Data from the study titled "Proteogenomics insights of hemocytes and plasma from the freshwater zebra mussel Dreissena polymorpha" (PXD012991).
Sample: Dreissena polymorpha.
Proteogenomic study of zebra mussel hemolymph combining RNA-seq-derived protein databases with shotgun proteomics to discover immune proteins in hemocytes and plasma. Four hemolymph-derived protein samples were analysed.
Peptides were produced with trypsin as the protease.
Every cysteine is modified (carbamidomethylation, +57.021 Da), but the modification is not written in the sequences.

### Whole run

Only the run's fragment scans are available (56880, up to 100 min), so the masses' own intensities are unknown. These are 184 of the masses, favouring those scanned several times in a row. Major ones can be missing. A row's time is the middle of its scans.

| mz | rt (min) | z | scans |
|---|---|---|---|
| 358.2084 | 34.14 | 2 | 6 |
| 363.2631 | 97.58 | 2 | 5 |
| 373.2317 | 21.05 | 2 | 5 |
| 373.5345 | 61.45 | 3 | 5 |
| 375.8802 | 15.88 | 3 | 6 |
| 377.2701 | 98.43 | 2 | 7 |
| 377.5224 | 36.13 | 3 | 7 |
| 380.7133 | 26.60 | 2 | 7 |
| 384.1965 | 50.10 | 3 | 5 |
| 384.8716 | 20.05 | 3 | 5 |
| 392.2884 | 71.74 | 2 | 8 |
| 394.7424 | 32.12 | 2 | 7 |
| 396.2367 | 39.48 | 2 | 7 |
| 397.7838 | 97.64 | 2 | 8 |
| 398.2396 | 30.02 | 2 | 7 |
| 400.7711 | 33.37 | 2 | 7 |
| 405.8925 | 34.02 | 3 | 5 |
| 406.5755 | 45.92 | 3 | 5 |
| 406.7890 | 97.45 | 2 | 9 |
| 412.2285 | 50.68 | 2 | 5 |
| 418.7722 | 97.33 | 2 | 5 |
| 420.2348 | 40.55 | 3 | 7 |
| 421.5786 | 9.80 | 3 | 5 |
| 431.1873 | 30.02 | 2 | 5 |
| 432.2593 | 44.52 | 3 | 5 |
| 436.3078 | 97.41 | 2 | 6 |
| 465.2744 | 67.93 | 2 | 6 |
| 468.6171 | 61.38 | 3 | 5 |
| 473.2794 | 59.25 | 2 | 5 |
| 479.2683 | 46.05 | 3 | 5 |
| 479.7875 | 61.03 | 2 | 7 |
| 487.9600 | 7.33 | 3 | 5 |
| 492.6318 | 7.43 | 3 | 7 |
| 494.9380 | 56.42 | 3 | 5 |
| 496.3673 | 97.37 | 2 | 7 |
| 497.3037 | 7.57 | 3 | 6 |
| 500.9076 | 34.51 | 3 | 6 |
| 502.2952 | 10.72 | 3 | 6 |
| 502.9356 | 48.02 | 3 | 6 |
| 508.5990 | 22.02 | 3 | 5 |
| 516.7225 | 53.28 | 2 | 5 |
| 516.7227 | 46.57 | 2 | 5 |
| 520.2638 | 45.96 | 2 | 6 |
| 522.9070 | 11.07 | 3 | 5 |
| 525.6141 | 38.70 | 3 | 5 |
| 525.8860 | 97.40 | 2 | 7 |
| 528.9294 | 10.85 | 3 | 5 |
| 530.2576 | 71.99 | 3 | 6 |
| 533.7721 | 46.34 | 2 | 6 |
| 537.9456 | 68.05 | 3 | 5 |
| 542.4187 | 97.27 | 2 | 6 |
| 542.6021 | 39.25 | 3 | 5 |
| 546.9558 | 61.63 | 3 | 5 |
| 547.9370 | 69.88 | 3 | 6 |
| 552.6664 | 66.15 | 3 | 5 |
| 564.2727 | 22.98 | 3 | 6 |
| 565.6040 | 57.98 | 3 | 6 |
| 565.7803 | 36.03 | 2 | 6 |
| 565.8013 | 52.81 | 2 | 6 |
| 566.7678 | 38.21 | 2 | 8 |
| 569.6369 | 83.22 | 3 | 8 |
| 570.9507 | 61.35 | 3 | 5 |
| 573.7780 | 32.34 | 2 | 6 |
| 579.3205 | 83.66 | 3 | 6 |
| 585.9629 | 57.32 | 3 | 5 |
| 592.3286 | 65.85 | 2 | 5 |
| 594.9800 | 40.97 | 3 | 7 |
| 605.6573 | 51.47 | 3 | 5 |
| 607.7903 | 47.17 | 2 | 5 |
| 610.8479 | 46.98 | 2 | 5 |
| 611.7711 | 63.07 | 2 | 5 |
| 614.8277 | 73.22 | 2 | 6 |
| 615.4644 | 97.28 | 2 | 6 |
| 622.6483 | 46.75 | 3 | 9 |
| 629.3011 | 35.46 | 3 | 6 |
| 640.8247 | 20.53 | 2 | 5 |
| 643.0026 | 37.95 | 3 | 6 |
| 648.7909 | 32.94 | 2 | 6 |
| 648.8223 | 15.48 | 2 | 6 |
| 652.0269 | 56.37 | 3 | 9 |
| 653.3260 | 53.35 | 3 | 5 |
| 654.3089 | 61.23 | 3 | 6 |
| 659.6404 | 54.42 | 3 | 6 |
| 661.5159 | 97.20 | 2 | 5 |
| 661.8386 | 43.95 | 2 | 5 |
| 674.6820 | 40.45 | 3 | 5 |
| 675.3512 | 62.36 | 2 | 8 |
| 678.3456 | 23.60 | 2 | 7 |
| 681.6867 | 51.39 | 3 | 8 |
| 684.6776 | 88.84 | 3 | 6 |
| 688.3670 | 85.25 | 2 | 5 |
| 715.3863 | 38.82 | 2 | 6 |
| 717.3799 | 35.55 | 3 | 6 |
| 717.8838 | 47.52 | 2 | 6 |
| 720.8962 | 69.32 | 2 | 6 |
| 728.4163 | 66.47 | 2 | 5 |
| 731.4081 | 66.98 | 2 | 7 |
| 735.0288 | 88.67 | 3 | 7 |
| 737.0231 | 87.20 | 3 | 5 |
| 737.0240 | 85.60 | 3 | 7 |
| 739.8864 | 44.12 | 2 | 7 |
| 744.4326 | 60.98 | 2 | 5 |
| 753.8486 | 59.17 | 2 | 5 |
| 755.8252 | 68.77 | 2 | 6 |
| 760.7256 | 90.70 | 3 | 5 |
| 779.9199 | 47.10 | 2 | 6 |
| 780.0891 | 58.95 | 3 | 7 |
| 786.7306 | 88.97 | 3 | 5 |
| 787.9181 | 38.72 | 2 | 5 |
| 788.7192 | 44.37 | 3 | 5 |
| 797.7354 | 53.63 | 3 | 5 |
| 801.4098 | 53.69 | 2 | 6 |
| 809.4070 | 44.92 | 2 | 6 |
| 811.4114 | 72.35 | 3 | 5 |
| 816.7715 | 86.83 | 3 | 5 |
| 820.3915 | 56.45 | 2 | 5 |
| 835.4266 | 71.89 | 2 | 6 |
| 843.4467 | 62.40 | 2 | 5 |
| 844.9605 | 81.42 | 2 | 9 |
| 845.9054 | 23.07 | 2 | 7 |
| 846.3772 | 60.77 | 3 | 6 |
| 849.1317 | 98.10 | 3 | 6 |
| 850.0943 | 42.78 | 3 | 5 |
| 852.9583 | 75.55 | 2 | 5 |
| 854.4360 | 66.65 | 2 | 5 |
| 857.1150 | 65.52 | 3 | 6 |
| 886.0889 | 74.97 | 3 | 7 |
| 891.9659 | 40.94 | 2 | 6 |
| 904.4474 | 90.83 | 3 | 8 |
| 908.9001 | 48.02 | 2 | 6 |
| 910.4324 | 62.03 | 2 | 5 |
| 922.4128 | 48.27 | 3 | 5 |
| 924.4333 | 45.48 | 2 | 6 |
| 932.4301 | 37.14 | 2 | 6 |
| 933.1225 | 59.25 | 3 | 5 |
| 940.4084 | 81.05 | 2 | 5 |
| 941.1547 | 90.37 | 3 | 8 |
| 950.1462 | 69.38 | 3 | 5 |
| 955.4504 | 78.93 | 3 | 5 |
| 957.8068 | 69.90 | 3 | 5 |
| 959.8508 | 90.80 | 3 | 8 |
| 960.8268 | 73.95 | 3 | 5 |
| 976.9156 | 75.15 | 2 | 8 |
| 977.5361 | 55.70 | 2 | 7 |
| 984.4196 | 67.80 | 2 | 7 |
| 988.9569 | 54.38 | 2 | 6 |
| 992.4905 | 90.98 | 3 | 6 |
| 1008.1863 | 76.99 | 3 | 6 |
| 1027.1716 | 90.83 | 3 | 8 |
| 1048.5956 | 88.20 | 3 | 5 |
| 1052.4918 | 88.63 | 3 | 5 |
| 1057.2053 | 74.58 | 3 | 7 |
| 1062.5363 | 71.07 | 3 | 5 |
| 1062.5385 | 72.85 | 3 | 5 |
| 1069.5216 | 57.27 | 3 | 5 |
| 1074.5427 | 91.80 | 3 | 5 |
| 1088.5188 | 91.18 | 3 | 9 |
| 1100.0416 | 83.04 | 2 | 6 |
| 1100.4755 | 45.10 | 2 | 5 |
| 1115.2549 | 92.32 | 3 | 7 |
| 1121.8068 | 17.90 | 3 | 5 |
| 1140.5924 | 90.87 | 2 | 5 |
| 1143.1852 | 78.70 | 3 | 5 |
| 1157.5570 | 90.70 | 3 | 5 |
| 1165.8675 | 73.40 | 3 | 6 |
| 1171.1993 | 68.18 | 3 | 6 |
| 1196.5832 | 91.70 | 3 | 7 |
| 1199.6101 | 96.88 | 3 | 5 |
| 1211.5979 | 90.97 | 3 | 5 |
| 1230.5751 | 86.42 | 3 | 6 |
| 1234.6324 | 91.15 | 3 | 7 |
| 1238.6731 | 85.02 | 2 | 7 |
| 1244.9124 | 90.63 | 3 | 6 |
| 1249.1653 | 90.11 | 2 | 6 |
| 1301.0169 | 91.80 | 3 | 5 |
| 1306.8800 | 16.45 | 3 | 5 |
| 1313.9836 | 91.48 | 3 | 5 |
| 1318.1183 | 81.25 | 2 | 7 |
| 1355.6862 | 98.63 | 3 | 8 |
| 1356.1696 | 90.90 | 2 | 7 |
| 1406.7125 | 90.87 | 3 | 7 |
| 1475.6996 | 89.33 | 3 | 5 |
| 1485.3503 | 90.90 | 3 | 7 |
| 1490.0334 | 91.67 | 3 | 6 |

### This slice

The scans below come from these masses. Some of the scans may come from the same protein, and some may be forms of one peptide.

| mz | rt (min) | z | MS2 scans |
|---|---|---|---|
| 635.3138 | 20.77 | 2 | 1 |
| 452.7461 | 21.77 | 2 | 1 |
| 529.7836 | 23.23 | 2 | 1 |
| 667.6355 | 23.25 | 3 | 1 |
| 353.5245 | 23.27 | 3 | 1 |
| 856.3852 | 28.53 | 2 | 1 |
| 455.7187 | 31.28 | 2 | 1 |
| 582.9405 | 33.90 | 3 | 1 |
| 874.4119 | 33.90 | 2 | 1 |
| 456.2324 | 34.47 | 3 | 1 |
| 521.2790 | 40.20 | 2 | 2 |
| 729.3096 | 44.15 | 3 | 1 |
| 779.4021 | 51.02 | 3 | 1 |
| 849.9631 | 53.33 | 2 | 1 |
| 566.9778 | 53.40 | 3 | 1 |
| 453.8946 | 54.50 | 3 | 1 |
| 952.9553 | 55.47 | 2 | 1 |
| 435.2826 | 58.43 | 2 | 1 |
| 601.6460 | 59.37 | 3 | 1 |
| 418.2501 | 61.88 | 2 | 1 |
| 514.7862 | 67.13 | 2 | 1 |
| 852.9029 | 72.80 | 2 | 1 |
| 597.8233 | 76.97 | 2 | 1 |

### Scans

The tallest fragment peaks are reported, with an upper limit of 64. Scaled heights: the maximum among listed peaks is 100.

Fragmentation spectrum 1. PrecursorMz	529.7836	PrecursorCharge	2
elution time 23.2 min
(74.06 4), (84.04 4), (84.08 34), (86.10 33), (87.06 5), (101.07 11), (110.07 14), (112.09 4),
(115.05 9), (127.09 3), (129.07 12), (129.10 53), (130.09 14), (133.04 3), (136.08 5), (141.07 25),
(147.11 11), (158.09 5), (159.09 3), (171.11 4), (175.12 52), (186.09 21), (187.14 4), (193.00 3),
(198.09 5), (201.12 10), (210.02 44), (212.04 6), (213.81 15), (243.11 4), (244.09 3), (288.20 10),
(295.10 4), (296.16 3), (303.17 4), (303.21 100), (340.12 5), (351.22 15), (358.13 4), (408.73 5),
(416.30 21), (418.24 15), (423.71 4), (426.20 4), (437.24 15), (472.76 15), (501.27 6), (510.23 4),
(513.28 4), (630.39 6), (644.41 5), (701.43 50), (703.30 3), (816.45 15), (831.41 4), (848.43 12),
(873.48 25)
Fragment ions: y1 = 175.12; y2 = 303.21; y3 = 418.24; y5 = 644.41; y6 = 701.43; y6^2 = 351.22; y7 = 816.45; y7^2 = 408.73; y8 = 873.48; y8^2 = 437.24; y9^2 = 472.76; y10^2 = 501.27; b2 = 115.05; b3 = 186.09; b4 = 243.11; b5 = 358.13; b5-H2O = 340.12; b7-H2O = 510.23; a2 = 87.06; a3 = 158.09; int GA-CO = 101.07; int GA = 129.07; int GL = 171.11; immonium K-NH3 = 84.08; immonium L/I = 86.10; immonium R-NH3 = 112.09
Interpretation: GGAGDGLIDKR 99%
From: Transglutaminase-like domain-containing protein (DPMN_180250, A0A9D4EDV7)

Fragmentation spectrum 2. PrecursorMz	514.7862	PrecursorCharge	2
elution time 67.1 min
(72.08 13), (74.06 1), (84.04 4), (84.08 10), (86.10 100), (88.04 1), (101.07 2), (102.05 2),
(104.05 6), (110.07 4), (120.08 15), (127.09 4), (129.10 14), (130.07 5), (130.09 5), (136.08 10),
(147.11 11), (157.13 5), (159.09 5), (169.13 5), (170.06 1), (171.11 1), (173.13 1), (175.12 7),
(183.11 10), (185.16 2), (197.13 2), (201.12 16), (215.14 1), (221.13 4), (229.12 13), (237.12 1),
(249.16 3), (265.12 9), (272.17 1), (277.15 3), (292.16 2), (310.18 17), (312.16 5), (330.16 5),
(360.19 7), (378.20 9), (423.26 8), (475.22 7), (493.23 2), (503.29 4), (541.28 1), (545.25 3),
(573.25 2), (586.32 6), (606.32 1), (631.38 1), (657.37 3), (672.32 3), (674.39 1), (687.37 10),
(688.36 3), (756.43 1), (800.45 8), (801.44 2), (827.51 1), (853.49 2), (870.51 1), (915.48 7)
Fragment ions: y1 = 147.11; y2 = 310.18; y3 = 423.26; y4 = 586.32; y5 = 687.37; y6 = 800.45; y7 = 915.48; b2 = 229.12; b5 = 606.32; y1-H2O = 129.10; y1-NH3 = 130.09; y2-H2O = 292.16; a2 = 201.12; int IT-H2O = 197.13; int IT = 215.14; int TY-CO = 237.12; int YL-CO = 249.16; int TY = 265.12; int YL = 277.15; int DIT-H2O = 312.16; int DIT = 330.16; int ITY-H2O = 360.19; int ITY = 378.20; int DITY = 493.23; immonium T = 74.06; immonium K-NH3 = 84.08; immonium L/I = 86.10; immonium D = 88.04; immonium Y = 136.08
Interpretation: LDITYLYK 99%
From: Transglutaminase-like domain-containing protein (DPMN_180250, A0A9D4EDV7)

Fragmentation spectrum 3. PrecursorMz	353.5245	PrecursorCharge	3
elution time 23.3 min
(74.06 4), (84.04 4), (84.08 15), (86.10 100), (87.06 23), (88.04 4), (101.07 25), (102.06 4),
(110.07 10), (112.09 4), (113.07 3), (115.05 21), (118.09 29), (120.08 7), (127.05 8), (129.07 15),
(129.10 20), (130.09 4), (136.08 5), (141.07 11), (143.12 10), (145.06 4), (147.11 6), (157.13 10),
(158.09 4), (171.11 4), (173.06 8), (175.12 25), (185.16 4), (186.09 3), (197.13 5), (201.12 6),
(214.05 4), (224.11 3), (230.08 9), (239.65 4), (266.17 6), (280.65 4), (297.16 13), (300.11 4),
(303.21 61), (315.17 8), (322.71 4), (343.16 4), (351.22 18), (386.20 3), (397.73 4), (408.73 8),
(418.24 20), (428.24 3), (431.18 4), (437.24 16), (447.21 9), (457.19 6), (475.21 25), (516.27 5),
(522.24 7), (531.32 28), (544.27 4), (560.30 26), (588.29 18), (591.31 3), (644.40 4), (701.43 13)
The same neutral mass as scan 1, at another charge and at about the same time. Recurring here: that scan's y1, y2, y3, y5, y6, y6^2, y7^2 and y8^2.
Fragment ions: y1 = 175.12; y2 = 303.21; y3 = 418.24; y4 = 531.32; y4^2 = 266.17; y5 = 644.40; y5^2 = 322.71; y6 = 701.43; y6^2 = 351.22; y7^2 = 408.73; y8^2 = 437.24; b2 = 115.05; b3 = 186.09; y8-H2O^2 = 428.24; a2 = 87.06; a3 = 158.09; int GA-CO = 101.07; int GA = 129.07; int GL-CO = 143.12; int GD-CO = 145.06; int GL = 171.11; int GD = 173.06; int GDG = 230.08; int GDGL = 343.16; immonium K-NH3 = 84.08; immonium L/I = 86.10; immonium D = 88.04; immonium R-NH3 = 112.09
Interpretation: GGAGDGLIDKR 99%
From: Transglutaminase-like domain-containing protein (DPMN_180250, A0A9D4EDV7)

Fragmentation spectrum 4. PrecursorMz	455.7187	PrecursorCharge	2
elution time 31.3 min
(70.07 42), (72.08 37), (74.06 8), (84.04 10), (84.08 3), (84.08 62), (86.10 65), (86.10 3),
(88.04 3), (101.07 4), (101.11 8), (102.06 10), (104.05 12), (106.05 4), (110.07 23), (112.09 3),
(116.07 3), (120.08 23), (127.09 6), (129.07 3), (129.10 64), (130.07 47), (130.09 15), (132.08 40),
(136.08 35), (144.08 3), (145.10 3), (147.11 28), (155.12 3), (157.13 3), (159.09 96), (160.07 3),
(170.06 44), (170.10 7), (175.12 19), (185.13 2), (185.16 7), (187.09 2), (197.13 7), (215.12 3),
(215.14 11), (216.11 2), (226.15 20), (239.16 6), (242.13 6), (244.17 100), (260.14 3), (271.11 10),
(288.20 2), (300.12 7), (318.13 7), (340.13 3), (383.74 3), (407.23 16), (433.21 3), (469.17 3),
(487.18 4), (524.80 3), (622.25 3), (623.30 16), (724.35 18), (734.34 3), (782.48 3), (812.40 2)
Fragment ions: y1 = 147.11; y2 = 244.17; y3 = 407.23; y5 = 623.30; y6 = 724.35; y1-H2O = 129.10; y1-NH3 = 130.09; y2-H2O = 226.15; a2 = 260.14; int TSE-H2O = 300.12; int TSE = 318.13; immonium P = 70.07; immonium T = 74.06; immonium E-H2O = 84.04; immonium K-NH3 = 84.08; immonium K = 101.11; immonium E = 102.06; immonium Y = 136.08; immonium W = 159.09
Interpretation: WTSEYPK 99%
From: Transglutaminase-like domain-containing protein (DPMN_180250, A0A9D4EDV7)

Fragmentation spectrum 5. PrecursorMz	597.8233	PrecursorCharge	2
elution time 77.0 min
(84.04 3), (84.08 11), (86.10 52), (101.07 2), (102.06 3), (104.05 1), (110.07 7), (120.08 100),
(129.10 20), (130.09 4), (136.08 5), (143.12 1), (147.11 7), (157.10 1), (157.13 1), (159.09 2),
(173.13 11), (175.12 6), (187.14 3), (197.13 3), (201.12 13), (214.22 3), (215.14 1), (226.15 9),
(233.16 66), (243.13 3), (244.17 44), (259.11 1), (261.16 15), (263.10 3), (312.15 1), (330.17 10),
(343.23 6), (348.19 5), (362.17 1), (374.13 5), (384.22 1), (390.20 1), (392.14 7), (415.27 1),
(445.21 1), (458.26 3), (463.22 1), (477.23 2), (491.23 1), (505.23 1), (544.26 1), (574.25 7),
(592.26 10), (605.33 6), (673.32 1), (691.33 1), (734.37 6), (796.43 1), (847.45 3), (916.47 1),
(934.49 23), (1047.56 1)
Fragment ions: y1 = 147.11; y2 = 244.17; y3 = 343.23; y4 = 458.26; y5 = 605.33; y6 = 734.37; y7 = 847.45; y8 = 934.49; y9 = 1047.56; b2 = 261.16; b3 = 348.19; y1-H2O = 129.10; y1-NH3 = 130.09; y2-H2O = 226.15; y8-H2O = 916.47; a2 = 233.16; int LS-CO = 173.13; int VP = 197.13; int LS = 201.12; int LE-CO = 215.14; int LE = 243.13; int FD = 263.10; int DVP = 312.15; int SLE = 330.17; int FDV = 362.17; int EFD-H2O = 374.13; int EFD = 392.14; int SLEF = 477.23; int LEFD = 505.23; immonium E-H2O = 84.04; immonium K-NH3 = 84.08; immonium L/I = 86.10; immonium E = 102.06; immonium F = 120.08
Interpretation: FLSLEFDVPK 99%
From: Transglutaminase-like domain-containing protein (DPMN_180250, A0A9D4EDV7)

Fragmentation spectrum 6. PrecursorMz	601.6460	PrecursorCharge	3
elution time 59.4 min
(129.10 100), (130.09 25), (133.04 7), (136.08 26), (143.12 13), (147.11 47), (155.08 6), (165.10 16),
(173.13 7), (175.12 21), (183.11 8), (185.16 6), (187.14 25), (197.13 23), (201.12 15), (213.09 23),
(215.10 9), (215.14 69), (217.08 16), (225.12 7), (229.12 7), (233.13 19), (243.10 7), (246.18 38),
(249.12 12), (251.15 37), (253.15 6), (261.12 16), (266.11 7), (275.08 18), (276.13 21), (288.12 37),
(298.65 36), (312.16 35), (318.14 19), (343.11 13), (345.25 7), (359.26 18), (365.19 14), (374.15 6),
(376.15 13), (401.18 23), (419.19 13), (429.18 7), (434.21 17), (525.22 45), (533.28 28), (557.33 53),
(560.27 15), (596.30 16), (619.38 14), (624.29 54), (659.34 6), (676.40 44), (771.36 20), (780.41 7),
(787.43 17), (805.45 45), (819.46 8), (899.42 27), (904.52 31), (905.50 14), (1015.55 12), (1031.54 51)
Fragment ions: y1 = 147.11; y2 = 246.18; y3 = 359.26; y5 = 619.38; y6 = 676.40; y7 = 805.45; y8 = 904.52; b2 = 251.15; b3 = 365.19; b4 = 525.22; b5 = 624.29; b6 = 771.36; b7 = 899.42; y1-H2O = 129.10; y1-NH3 = 130.09; y7-H2O = 787.43; y9-NH3 = 1015.55; a5 = 596.30; int GPY = 318.14; int NCV = 374.15; immonium C(cam) = 133.04; immonium Y = 136.08
Interpretation: LHNCVFQVEGPYIVK 99%
From: Transglutaminase-like domain-containing protein (DPMN_180250, A0A9D4EDV7)

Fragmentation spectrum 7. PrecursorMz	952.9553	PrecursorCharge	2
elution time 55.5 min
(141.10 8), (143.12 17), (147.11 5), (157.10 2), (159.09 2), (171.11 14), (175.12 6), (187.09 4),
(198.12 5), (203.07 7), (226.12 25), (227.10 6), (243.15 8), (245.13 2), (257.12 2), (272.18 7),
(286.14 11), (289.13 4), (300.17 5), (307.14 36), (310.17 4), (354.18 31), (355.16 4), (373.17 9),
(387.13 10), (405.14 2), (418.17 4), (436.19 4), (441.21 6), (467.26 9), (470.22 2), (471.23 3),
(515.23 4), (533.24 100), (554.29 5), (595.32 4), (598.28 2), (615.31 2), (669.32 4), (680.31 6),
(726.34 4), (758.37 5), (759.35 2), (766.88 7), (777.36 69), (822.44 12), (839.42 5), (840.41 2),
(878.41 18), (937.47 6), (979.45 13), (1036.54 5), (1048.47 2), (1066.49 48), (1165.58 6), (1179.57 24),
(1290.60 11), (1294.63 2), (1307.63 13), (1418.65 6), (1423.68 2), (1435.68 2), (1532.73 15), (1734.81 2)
Fragment ions: y1 = 147.11; y2 = 307.14; y3 = 436.19; y4 = 533.24; y5 = 680.31; y6 = 777.36; y7 = 878.41; y8 = 979.45; y9 = 1066.49; y10 = 1179.57; y11 = 1307.63; y12 = 1435.68; y13 = 1532.73; y13^2 = 766.88; y15 = 1734.81; b2 = 171.11; b3 = 286.14; b4 = 373.17; b5 = 470.22; b6 = 598.28; b7 = 726.34; b8 = 839.42; y2-H2O = 289.13; y3-H2O = 418.17; y4-H2O = 515.23; y6-H2O = 759.35; y9-H2O = 1048.47; y11-NH3 = 1290.60; y12-NH3 = 1418.65; y13-NH3^2 = 758.37; b4-H2O = 355.16; a2 = 143.12; int PQ-CO = 198.12; int DS = 203.07; int PQ = 226.12; int PE = 227.10; int PF = 245.13; int QQ = 257.12; int PQQ = 354.18; int PEC = 387.13; int SPQQ = 441.21; int PQQL = 467.26; int PQQLS = 554.29
Interpretation: AVDSPQQLSTTPFPECK 99%
From: long-chain-fatty-acid--CoA ligase (DPMN_141813, A0A9D4GAP9)

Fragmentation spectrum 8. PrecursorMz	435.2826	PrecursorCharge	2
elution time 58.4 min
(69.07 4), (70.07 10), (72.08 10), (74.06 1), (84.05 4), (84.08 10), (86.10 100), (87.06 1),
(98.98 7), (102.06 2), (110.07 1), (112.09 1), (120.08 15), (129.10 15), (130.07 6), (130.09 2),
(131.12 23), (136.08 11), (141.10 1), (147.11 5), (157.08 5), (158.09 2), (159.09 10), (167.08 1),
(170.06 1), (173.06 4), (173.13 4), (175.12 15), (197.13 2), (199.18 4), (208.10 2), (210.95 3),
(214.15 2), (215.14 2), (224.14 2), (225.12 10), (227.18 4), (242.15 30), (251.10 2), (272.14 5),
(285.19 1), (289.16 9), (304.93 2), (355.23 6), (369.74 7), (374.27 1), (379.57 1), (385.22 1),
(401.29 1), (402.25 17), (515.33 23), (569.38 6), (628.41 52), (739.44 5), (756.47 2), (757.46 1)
Fragment ions: y1 = 175.12; y3 = 289.16; y4 = 402.25; y5 = 515.33; y6 = 628.41; y7 = 756.47; b2 = 242.15; b3 = 355.23; y1-NH3 = 158.09; y3-NH3 = 272.14; y4-NH3 = 385.22; y7-NH3 = 739.44; b2-H2O = 224.14; b2-NH3 = 225.12; a2 = 214.15; int LL-CO = 199.18; int LL = 227.18; immonium Q-NH3 = 84.05; immonium L/I = 86.10; immonium R-NH3 = 112.09
Interpretation: IQLLLGGR 95%
From: long-chain-fatty-acid--CoA ligase (DPMN_141813, A0A9D4GAP9)

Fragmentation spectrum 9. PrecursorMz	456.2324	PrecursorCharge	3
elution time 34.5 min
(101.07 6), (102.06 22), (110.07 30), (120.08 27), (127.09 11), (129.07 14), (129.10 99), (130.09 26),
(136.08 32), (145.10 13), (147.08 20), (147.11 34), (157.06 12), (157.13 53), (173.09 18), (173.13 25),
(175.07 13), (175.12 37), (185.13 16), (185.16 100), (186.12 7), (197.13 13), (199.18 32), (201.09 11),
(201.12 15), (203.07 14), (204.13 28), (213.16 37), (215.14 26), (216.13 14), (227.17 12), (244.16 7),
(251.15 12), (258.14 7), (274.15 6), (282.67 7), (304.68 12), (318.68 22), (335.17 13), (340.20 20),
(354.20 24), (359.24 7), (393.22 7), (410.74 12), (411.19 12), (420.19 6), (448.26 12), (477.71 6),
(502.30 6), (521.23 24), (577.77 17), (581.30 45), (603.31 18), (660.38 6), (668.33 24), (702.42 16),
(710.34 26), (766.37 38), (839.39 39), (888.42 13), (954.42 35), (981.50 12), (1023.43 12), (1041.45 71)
Fragment ions: y1 = 147.11; y4 = 581.30; y5 = 710.34; y6 = 839.39; y6^2 = 420.19; y7 = 954.42; y7^2 = 477.71; y8 = 1041.45; y8^2 = 521.23; y9^2 = 577.77; b2 = 213.16; y1-H2O = 129.10; y1-NH3 = 130.09; y6-H2O^2 = 411.19; y8-H2O = 1023.43; a2 = 185.16; immonium E = 102.06; immonium Y = 136.08
Interpretation: VLLSDEEYRDK 99%
From: Transglutaminase-like domain-containing protein (DPMN_180250, A0A9D4EDV7)

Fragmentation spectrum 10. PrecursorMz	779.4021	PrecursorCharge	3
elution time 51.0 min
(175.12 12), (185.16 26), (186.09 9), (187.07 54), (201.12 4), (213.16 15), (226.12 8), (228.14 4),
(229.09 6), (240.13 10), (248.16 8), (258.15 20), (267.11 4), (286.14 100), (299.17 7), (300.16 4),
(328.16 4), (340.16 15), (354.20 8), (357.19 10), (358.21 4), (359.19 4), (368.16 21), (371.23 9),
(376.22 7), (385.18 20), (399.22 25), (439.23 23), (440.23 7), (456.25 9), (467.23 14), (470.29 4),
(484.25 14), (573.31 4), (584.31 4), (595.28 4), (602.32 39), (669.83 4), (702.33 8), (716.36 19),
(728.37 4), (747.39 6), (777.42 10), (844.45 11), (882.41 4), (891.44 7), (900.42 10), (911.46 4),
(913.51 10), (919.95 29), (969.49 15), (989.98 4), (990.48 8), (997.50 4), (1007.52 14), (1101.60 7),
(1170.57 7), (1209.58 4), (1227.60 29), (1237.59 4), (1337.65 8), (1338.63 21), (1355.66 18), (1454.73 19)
Fragment ions: y2 = 248.16; y3 = 376.22; y5 = 602.32; y6 = 716.36; y7 = 844.45; y8 = 1007.52; y9 = 1170.57; y10 = 1227.60; y11 = 1355.66; y12 = 1454.73; y16^2 = 891.44; y17^2 = 919.95; y18^2 = 969.49; b2 = 187.07; b3 = 286.14; b4 = 399.22; y3-H2O = 358.21; y3-NH3 = 359.19; y5-H2O = 584.31; y8-NH3 = 990.48; y10-H2O = 1209.58; y11-H2O = 1337.65; y11-NH3 = 1338.63; a3 = 258.15; a4 = 371.23; int VL-CO = 185.16; int QG = 186.09; int VL = 213.16; int VQ = 228.14; int GGN = 229.09; int GGNV = 328.16
Interpretation: GEVLVGGGNVVQGYYKNPEQTK 99%
From: long-chain-fatty-acid--CoA ligase (DPMN_141813, A0A9D4GAP9)

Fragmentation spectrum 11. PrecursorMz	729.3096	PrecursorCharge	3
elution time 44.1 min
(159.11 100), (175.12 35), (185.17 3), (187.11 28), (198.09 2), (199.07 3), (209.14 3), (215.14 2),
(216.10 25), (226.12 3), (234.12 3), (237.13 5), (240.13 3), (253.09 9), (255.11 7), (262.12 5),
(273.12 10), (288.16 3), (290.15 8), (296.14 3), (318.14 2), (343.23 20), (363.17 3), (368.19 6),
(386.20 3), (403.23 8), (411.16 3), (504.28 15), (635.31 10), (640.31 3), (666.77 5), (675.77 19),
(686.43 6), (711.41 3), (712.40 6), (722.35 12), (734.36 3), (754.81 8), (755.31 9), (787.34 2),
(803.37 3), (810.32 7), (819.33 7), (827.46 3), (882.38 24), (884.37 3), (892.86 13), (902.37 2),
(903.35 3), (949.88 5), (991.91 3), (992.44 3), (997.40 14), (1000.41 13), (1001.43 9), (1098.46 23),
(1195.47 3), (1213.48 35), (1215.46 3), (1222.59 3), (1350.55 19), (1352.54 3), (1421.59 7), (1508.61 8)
Fragment ions: y1 = 175.12; y2 = 290.15; y3 = 403.23; y4 = 504.28; y5 = 635.31; y6 = 722.35; y7 = 882.38; y8 = 997.40; y9 = 1098.46; y10 = 1213.48; y11 = 1350.55; y11^2 = 675.77; y12 = 1421.59; y13 = 1508.61; y13^2 = 754.81; y14^2 = 819.33; y15^2 = 892.86; y16^2 = 949.88; y17^2 = 1000.41; b2 = 187.11; b3 = 288.16; y2-NH3 = 273.12; y3-NH3 = 386.20; y10-H2O = 1195.47; y11-H2O^2 = 666.77; y14-H2O^2 = 810.32; a2 = 159.11; int TN-H2O = 198.09; int TI = 215.14; int TN = 216.10; int NF-CO = 234.12; int HD = 253.09; int NF = 262.12; int SAH = 296.14; int TNF = 363.17; int SAHD = 411.16; y13^2 13C = 755.31
Interpretation: SVTNFESAHDTDCSMTIDR 99%
From: Transglutaminase-like domain-containing protein (DPMN_180250, A0A9D4EDV7)

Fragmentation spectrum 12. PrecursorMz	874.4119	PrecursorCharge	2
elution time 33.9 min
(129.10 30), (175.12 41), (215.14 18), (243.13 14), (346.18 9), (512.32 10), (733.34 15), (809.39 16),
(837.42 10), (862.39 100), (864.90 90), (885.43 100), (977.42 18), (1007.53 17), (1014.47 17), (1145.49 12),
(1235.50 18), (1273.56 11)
Fragment ions: y1 = 175.12; y3 = 346.18; y6 = 733.34; y7 = 862.39; y8 = 977.42; y10 = 1235.50; y13^2 = 809.39; b2 = 243.13; b4 = 512.32; b7 = 885.43; b8 = 1014.47; b9 = 1145.49; b10 = 1273.56; a2 = 215.14; parent-H2O^2 = 864.90
Interpretation: ELLREEDEMQQNGR isolated at M+1 99%
From: long-chain-fatty-acid--CoA ligase (DPMN_141813, A0A9D4GAP9)

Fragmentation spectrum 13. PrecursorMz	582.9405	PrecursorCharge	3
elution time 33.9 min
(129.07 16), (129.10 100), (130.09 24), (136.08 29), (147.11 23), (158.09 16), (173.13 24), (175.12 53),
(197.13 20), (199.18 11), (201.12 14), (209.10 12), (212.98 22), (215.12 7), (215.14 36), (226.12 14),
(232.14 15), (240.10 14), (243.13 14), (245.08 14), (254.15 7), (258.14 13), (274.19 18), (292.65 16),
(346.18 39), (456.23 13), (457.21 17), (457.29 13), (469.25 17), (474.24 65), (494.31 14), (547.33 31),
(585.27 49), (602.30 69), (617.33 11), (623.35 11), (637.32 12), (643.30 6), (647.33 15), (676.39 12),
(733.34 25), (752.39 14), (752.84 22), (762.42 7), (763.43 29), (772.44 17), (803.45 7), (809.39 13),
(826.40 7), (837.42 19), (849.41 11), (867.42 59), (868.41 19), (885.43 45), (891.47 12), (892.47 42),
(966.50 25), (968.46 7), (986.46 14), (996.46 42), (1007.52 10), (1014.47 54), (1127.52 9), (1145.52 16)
Fragment ions: y1 = 175.12; y2 = 232.14; y3 = 346.18; y4 = 474.24; y5 = 602.30; y6 = 733.34; y12^2 = 752.84; y13^2 = 809.39; b2 = 243.13; b7 = 885.43; b8 = 1014.47; b9 = 1145.52; y1-NH3 = 158.09; y2-NH3 = 215.12; y4-NH3 = 457.21; y5-NH3 = 585.27; b4-H2O = 494.31; b5-H2O = 623.35; b6-H2O = 752.39; b7-H2O = 867.42; b8-H2O = 996.46; a2 = 215.14; int ED = 245.08
Interpretation: ELLREEDEMQQNGR 99%
From: long-chain-fatty-acid--CoA ligase (DPMN_141813, A0A9D4GAP9)

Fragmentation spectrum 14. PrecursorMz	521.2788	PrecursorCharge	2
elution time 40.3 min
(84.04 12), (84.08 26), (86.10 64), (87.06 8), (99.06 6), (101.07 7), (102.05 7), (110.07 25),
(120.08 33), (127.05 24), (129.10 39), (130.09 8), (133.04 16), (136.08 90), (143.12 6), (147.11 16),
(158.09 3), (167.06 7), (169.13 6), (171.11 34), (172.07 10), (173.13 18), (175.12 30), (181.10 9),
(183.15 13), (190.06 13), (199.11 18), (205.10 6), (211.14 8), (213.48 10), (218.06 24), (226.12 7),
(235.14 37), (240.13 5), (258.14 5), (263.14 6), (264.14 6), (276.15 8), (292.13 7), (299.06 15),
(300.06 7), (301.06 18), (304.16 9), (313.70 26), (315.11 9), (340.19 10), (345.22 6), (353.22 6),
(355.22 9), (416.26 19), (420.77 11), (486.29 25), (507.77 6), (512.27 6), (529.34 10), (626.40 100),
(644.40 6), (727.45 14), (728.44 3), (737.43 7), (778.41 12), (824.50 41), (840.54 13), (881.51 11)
Fragment ions: y1 = 175.12; y4 = 416.26; y5 = 529.34; y6 = 626.40; y6^2 = 313.70; y7 = 727.45; y8 = 824.50; b2 = 218.06; b3 = 315.11; y1-NH3 = 158.09; y7-H2O^2 = 355.22; a1 = 133.04; a2 = 190.06; parent-H2O^2 = 512.27; int PLAA = 353.22; immonium L/I = 86.10
Interpretation: CGPTPLAAVR 99%
From: Transglutaminase-like domain-containing protein (DPMN_180250, A0A9D4EDV7)

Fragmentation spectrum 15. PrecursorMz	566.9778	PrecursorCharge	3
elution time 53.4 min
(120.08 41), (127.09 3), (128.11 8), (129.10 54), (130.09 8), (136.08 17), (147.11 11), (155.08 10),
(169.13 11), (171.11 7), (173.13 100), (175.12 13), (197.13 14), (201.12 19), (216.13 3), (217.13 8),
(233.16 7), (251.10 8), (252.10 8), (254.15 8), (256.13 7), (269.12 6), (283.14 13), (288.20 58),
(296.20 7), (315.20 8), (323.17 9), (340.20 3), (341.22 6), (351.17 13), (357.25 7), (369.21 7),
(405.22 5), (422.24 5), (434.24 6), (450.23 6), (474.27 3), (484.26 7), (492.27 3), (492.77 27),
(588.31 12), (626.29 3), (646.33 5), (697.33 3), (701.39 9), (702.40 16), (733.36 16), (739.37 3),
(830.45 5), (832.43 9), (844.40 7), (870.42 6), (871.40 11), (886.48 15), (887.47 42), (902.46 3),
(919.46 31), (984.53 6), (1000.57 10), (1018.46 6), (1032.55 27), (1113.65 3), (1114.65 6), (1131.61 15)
Fragment ions: y1 = 147.11; y3 = 422.24; y5 = 646.33; y6 = 733.36; y7 = 832.43; y8 = 919.46; y9 = 1032.55; y10 = 1131.61; b2 = 201.12; y1-H2O = 129.10; y1-NH3 = 130.09; y3-NH3 = 405.22; a2 = 173.13; int GPV = 254.15; int NGP = 269.12; int PVV = 296.20; immonium F = 120.08
Interpretation: SINGPVVLSVSSHQFK 99%
From: CUB domain-containing protein (DPMN_170923, A0A9D4E0A6)
Probable co-eluting peptide: FPGQLNADLR/2 at m/z 565.80, with y1 = 175.12; y2 = 288.20; y4 = 474.27; y5 = 588.31; y6 = 701.39; y8 = 886.48

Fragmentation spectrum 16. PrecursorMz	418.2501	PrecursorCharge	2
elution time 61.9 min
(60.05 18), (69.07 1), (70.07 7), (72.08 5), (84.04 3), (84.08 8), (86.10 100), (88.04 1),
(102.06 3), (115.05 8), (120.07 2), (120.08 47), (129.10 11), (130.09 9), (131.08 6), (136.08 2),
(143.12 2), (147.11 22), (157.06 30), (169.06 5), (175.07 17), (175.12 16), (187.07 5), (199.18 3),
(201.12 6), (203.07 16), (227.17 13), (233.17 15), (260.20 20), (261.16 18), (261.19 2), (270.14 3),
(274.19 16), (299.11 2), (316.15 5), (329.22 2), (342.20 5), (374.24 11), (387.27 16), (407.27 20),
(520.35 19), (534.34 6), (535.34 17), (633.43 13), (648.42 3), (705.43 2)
Fragment ions: y1 = 147.11; y2 = 260.20; y3 = 407.27; y4 = 520.35; y5 = 633.43; b2 = 203.07; b3 = 316.15; y1-H2O = 129.10; y1-NH3 = 130.09; a1 = 60.05; a2 = 175.07; int IL-CO = 199.18; int IL = 227.17; int LF-CO = 233.17; int LF = 261.16; int DIL = 342.20; int ILF = 374.24; immonium K-NH3 = 84.08; immonium L/I = 86.10; immonium D = 88.04; immonium F = 120.08
Interpretation: SDILFIK 98%
From: Transglutaminase-like domain-containing protein (DPMN_180250, A0A9D4EDV7)

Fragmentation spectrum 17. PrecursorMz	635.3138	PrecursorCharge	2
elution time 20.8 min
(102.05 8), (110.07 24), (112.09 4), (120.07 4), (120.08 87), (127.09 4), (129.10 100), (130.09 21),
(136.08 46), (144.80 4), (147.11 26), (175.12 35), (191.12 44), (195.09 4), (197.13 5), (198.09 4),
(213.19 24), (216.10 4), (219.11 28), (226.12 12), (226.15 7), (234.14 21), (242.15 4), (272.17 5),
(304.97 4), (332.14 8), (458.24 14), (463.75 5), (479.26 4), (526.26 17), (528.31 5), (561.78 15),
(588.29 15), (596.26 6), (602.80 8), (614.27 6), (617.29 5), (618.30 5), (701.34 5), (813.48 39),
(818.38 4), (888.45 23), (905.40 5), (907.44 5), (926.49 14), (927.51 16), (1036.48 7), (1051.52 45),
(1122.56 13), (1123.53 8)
Fragment ions: y1 = 147.11; y2 = 234.14; y5 = 588.29; y8 = 888.45; y9 = 1051.52; y9^2 = 526.26; y10 = 1122.56; y10^2 = 561.78; b2 = 219.11; b8 = 907.44; b9 = 1036.48; b10 = 1123.53; y1-H2O = 129.10; y1-NH3 = 130.09; a2 = 191.12; int PQ = 226.12; immonium E = 102.05; immonium R-NH3 = 112.09; immonium F = 120.08; immonium Y = 136.08
Interpretation: FAYGSRPQESK 99%
From: Transglutaminase-like domain-containing protein (DPMN_180250, A0A9D4EDV7)

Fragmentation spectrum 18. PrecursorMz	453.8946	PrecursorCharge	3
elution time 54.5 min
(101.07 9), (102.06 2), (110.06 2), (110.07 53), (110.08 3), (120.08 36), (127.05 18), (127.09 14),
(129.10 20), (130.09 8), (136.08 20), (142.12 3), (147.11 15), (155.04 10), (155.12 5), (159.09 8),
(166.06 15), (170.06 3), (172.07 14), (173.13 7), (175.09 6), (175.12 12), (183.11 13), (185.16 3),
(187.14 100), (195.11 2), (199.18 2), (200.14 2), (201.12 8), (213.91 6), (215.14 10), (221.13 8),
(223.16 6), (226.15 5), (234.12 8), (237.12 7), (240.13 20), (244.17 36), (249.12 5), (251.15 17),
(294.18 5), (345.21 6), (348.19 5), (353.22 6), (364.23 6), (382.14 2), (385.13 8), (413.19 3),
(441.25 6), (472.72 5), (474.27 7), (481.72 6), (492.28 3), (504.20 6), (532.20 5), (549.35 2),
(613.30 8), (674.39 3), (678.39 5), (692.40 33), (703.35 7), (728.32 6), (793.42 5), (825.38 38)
Fragment ions: y1 = 147.11; y2 = 294.18; y3 = 441.25; y3^2 = 221.13; y5 = 613.30; y6 = 728.32; y7 = 825.38; y7^2 = 413.19; y8^2 = 481.72; b2 = 172.07; y1-H2O = 129.10; y1-NH3 = 130.09; y8-H2O^2 = 472.72; b2-NH3 = 155.04; int IIH = 364.23; int PDGD = 385.13; int PDGDF = 532.20; immonium H = 110.07; immonium F = 120.08
Interpretation: GNIIHPDGDFFK 99%
From: NADH dehydrogenase [ubiquinone] iron-sulfur protein 5 (DPMN_092186, A0A9D4R0R0)

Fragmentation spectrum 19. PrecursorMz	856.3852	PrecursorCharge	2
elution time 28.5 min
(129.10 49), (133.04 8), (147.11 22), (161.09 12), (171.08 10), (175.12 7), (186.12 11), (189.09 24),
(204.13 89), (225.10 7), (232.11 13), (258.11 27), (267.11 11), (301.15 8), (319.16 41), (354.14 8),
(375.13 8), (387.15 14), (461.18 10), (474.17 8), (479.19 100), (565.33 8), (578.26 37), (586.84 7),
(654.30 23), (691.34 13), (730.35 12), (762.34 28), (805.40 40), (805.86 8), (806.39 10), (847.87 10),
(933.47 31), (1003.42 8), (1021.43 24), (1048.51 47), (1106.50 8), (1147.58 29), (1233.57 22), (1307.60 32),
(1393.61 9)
Fragment ions: y1 = 147.11; y2 = 204.13; y3 = 319.16; y4 = 479.19; y5 = 578.26; y6 = 691.34; y8 = 933.47; y9 = 1048.51; y10 = 1147.58; y11 = 1307.60; y11^2 = 654.30; y13^2 = 762.34; y14^2 = 805.86; b2 = 189.09; b9 = 1021.43; b11 = 1233.57; b12 = 1393.61; y1-H2O = 129.10; y2-H2O = 186.12; y3-H2O = 301.15; y4-H2O = 461.18; b2-H2O = 171.08; b3-H2O = 258.11; b4-H2O = 387.15; b9-H2O = 1003.42; a2 = 161.09; parent-NH3^2 = 847.87; int CVD = 375.13; immonium C(cam) = 133.04
Interpretation: TSSECVDKNLVCDGK 99%
From: CUB domain-containing protein (DPMN_170923, A0A9D4E0A6)

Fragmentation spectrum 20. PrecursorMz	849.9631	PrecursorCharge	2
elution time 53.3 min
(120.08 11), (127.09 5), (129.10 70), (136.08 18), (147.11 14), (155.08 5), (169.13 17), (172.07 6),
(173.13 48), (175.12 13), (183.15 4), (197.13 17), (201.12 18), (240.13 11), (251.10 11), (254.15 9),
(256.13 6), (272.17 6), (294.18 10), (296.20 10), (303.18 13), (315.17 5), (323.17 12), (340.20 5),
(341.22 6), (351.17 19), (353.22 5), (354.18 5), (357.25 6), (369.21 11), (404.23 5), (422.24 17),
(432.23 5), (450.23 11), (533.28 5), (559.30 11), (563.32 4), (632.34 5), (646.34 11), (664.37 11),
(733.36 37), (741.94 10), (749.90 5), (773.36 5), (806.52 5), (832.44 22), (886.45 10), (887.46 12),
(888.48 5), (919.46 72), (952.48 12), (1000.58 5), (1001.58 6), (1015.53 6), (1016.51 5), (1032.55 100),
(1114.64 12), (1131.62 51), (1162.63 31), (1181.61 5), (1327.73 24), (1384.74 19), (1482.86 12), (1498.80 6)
Same neutral mass as scan 15, in a different charge state and at about the same time. Shared peaks include that scan's y1, y3, y5, y6, y7, y8, y9 and y10.
Fragment ions: y1 = 147.11; y2 = 294.18; y3 = 422.24; y4 = 559.30; y5 = 646.34; y6 = 733.36; y7 = 832.44; y8 = 919.46; y9 = 1032.55; y10 = 1131.62; y12 = 1327.73; y12^2 = 664.37; y13 = 1384.74; y14 = 1498.80; y14^2 = 749.90; b2 = 201.12; b3 = 315.17; y1-H2O = 129.10; y3-H2O = 404.23; y9-NH3 = 1015.53; b4-H2O = 354.18; a2 = 173.13; int GP-CO = 127.09; int GP = 155.08; int PV-CO = 169.13; int NG = 172.07; int PV = 197.13; int GPV = 254.15; int PVV = 296.20; int GPVV = 353.22; immonium F = 120.08
Interpretation: SINGPVVLSVSSHQFK 99%
From: CUB domain-containing protein (DPMN_170923, A0A9D4E0A6)

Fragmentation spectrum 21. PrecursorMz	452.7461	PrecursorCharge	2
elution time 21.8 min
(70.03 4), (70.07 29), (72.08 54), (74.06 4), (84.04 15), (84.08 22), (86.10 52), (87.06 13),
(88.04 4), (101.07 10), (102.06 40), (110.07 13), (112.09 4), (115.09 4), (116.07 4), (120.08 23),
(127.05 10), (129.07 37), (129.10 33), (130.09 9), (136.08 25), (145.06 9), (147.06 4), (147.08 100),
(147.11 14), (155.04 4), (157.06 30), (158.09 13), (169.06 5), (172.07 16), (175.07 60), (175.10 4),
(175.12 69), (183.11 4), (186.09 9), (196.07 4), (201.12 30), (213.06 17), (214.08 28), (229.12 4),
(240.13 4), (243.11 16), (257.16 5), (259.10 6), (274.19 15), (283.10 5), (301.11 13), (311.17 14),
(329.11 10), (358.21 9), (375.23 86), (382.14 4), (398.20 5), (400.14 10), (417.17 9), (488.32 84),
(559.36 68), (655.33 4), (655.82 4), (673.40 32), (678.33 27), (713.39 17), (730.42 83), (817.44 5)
Fragment ions: y1 = 175.12; y2 = 274.19; y3 = 375.23; y4 = 488.32; y5 = 559.36; y6 = 673.40; y7 = 730.42; y8 = 817.44; b2 = 175.07; b5 = 417.17; y1-NH3 = 158.09; y2-NH3 = 257.16; y3-NH3 = 358.21; y7-NH3 = 713.39; b2-H2O = 157.06; b3-H2O = 214.08; b4-NH3 = 329.11; b5-NH3 = 400.14; a2 = 147.08; int SG-H2O = 127.05; int SG = 145.06; int GN = 172.07; int TV-H2O = 183.11; int NA = 186.09; int TV = 201.12; int GNA = 243.11; int SGN = 259.10; immonium V = 72.08; immonium T = 74.06; immonium L/I = 86.10; immonium N = 87.06; immonium R-NH3 = 112.09
Interpretation: SSGNAITVR 99%
From: CUB domain-containing protein (DPMN_170923, A0A9D4E0A6)

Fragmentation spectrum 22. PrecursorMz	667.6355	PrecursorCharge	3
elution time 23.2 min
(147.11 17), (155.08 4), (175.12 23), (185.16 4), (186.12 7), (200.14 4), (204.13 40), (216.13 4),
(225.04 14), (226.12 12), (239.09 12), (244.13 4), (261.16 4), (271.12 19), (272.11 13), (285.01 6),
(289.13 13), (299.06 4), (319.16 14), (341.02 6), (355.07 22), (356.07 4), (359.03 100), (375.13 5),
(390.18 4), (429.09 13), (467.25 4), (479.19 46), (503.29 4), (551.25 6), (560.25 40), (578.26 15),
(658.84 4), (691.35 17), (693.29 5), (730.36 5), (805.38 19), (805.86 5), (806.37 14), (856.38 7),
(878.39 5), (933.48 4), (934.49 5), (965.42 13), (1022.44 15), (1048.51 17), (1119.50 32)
Fragment ions: y1 = 147.11; y2 = 204.13; y3 = 319.16; y4 = 479.19; y5 = 578.26; y6 = 691.35; y7 = 805.38; y8 = 933.48; y8^2 = 467.25; y9 = 1048.51; y14^2 = 805.86; y15^2 = 856.38; b2 = 289.13; b3 = 390.18; b6 = 693.29; y2-H2O = 186.12; y5-H2O = 560.25; b2-H2O = 271.12; b2-NH3 = 272.11; int CVD = 375.13
Interpretation: CKTSSECVDKNLVCDGK isolated at M+1 99%
From: CUB domain-containing protein (DPMN_170923, A0A9D4E0A6)

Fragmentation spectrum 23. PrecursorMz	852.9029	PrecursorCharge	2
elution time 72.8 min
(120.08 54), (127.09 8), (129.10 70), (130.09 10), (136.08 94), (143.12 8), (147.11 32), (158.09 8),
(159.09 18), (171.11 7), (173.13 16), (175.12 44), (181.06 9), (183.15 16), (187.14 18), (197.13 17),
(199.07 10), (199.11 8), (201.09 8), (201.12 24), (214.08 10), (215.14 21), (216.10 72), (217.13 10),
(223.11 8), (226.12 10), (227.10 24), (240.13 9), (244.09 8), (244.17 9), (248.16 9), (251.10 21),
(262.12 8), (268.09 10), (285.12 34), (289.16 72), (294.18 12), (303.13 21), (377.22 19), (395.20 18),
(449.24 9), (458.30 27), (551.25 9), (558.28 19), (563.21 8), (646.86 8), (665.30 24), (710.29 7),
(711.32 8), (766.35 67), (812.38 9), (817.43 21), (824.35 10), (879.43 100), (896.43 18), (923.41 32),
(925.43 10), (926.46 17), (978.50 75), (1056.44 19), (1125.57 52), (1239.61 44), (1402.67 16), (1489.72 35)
Fragment ions: y1 = 175.12; y3 = 289.16; y5 = 551.25; y6 = 665.30; y7 = 766.35; y8 = 879.43; y9 = 978.50; y10 = 1125.57; y11 = 1239.61; y12 = 1402.67; b2 = 216.10; b3 = 303.13; y1-NH3 = 158.09; b2-NH3 = 199.07; b3-H2O = 285.12; b5-NH3 = 563.21; int LT-CO = 187.14; int LT-H2O = 197.13; int LT = 215.14; int SY-CO = 223.11; int SY = 251.10; int NF = 262.12; immonium F = 120.08; immonium Y = 136.08
Interpretation: SQSYNFVLTNFDGGR 99%
From: UDENN domain-containing protein (DPMN_008496, A0A9D4MYH5)

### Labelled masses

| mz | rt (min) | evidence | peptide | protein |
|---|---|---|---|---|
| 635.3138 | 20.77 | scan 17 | FAYGSRPQESK | Transglutaminase-like domain-containing protein (A0A9D4EDV7) |
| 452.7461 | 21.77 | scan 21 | SSGNAITVR | CUB domain-containing protein (A0A9D4E0A6) |
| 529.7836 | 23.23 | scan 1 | GGAGDGLIDKR | Transglutaminase-like domain-containing protein (A0A9D4EDV7) |
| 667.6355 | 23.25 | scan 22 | CKTSSECVDKNLVCDGK isolated at M+1 | CUB domain-containing protein (A0A9D4E0A6) |
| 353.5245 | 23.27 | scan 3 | GGAGDGLIDKR | Transglutaminase-like domain-containing protein (A0A9D4EDV7) |
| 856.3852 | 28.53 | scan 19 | TSSECVDKNLVCDGK | CUB domain-containing protein (A0A9D4E0A6) |
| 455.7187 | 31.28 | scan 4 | WTSEYPK | Transglutaminase-like domain-containing protein (A0A9D4EDV7) |
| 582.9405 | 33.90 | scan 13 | ELLREEDEMQQNGR | long-chain-fatty-acid--CoA ligase (A0A9D4GAP9) |
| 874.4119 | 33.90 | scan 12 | ELLREEDEMQQNGR isolated at M+1 | long-chain-fatty-acid--CoA ligase (A0A9D4GAP9) |
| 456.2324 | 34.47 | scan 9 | VLLSDEEYRDK | Transglutaminase-like domain-containing protein (A0A9D4EDV7) |
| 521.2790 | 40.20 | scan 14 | CGPTPLAAVR | Transglutaminase-like domain-containing protein (A0A9D4EDV7) |
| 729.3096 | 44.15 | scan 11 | SVTNFESAHDTDCSMTIDR | Transglutaminase-like domain-containing protein (A0A9D4EDV7) |
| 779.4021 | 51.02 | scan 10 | GEVLVGGGNVVQGYYKNPEQTK | long-chain-fatty-acid--CoA ligase (A0A9D4GAP9) |
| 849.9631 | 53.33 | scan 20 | SINGPVVLSVSSHQFK | CUB domain-containing protein (A0A9D4E0A6) |
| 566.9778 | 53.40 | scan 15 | SINGPVVLSVSSHQFK | CUB domain-containing protein (A0A9D4E0A6) |
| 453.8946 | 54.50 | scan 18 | GNIIHPDGDFFK | NADH dehydrogenase [ubiquinone] iron-sulfur protein 5 (A0A9D4R0R0) |
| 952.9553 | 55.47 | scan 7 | AVDSPQQLSTTPFPECK | long-chain-fatty-acid--CoA ligase (A0A9D4GAP9) |
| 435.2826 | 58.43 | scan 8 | IQLLLGGR | long-chain-fatty-acid--CoA ligase (A0A9D4GAP9) |
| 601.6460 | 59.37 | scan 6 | LHNCVFQVEGPYIVK | Transglutaminase-like domain-containing protein (A0A9D4EDV7) |
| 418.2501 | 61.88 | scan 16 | SDILFIK | Transglutaminase-like domain-containing protein (A0A9D4EDV7) |
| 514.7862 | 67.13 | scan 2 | LDITYLYK | Transglutaminase-like domain-containing protein (A0A9D4EDV7) |
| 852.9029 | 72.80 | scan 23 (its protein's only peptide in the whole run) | SQSYNFVLTNFDGGR | UDENN domain-containing protein (A0A9D4MYH5) (rests on one peptide) |
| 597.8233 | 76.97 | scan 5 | FLSLEFDVPK | Transglutaminase-like domain-containing protein (A0A9D4EDV7) |

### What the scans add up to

- Scans 1, 2, 3, 4, 5, 6, 9, 11, 14, 16 and 17: 10 peptides of Transglutaminase-like domain-containing protein (DPMN_180250, A0A9D4EDV7). These scans cover residues 25-35, 96-113, 283-289, 339-357, 414-423, 480-487, 635-644, 666-680 and 756-766 of its 839 residues.
- Scans 7, 8, 10, 12 and 13: 4 peptides of long-chain-fatty-acid--CoA ligase (DPMN_141813, A0A9D4GAP9). These scans cover residues 59-75, 98-111, 428-435 and 517-538 of its 711 residues.
- Scans 15, 19, 20, 21 and 22: 4 peptides of CUB domain-containing protein (DPMN_170923, A0A9D4E0A6). These scans cover residues 34-49, 126-134 and 170-186 of its 283 residues.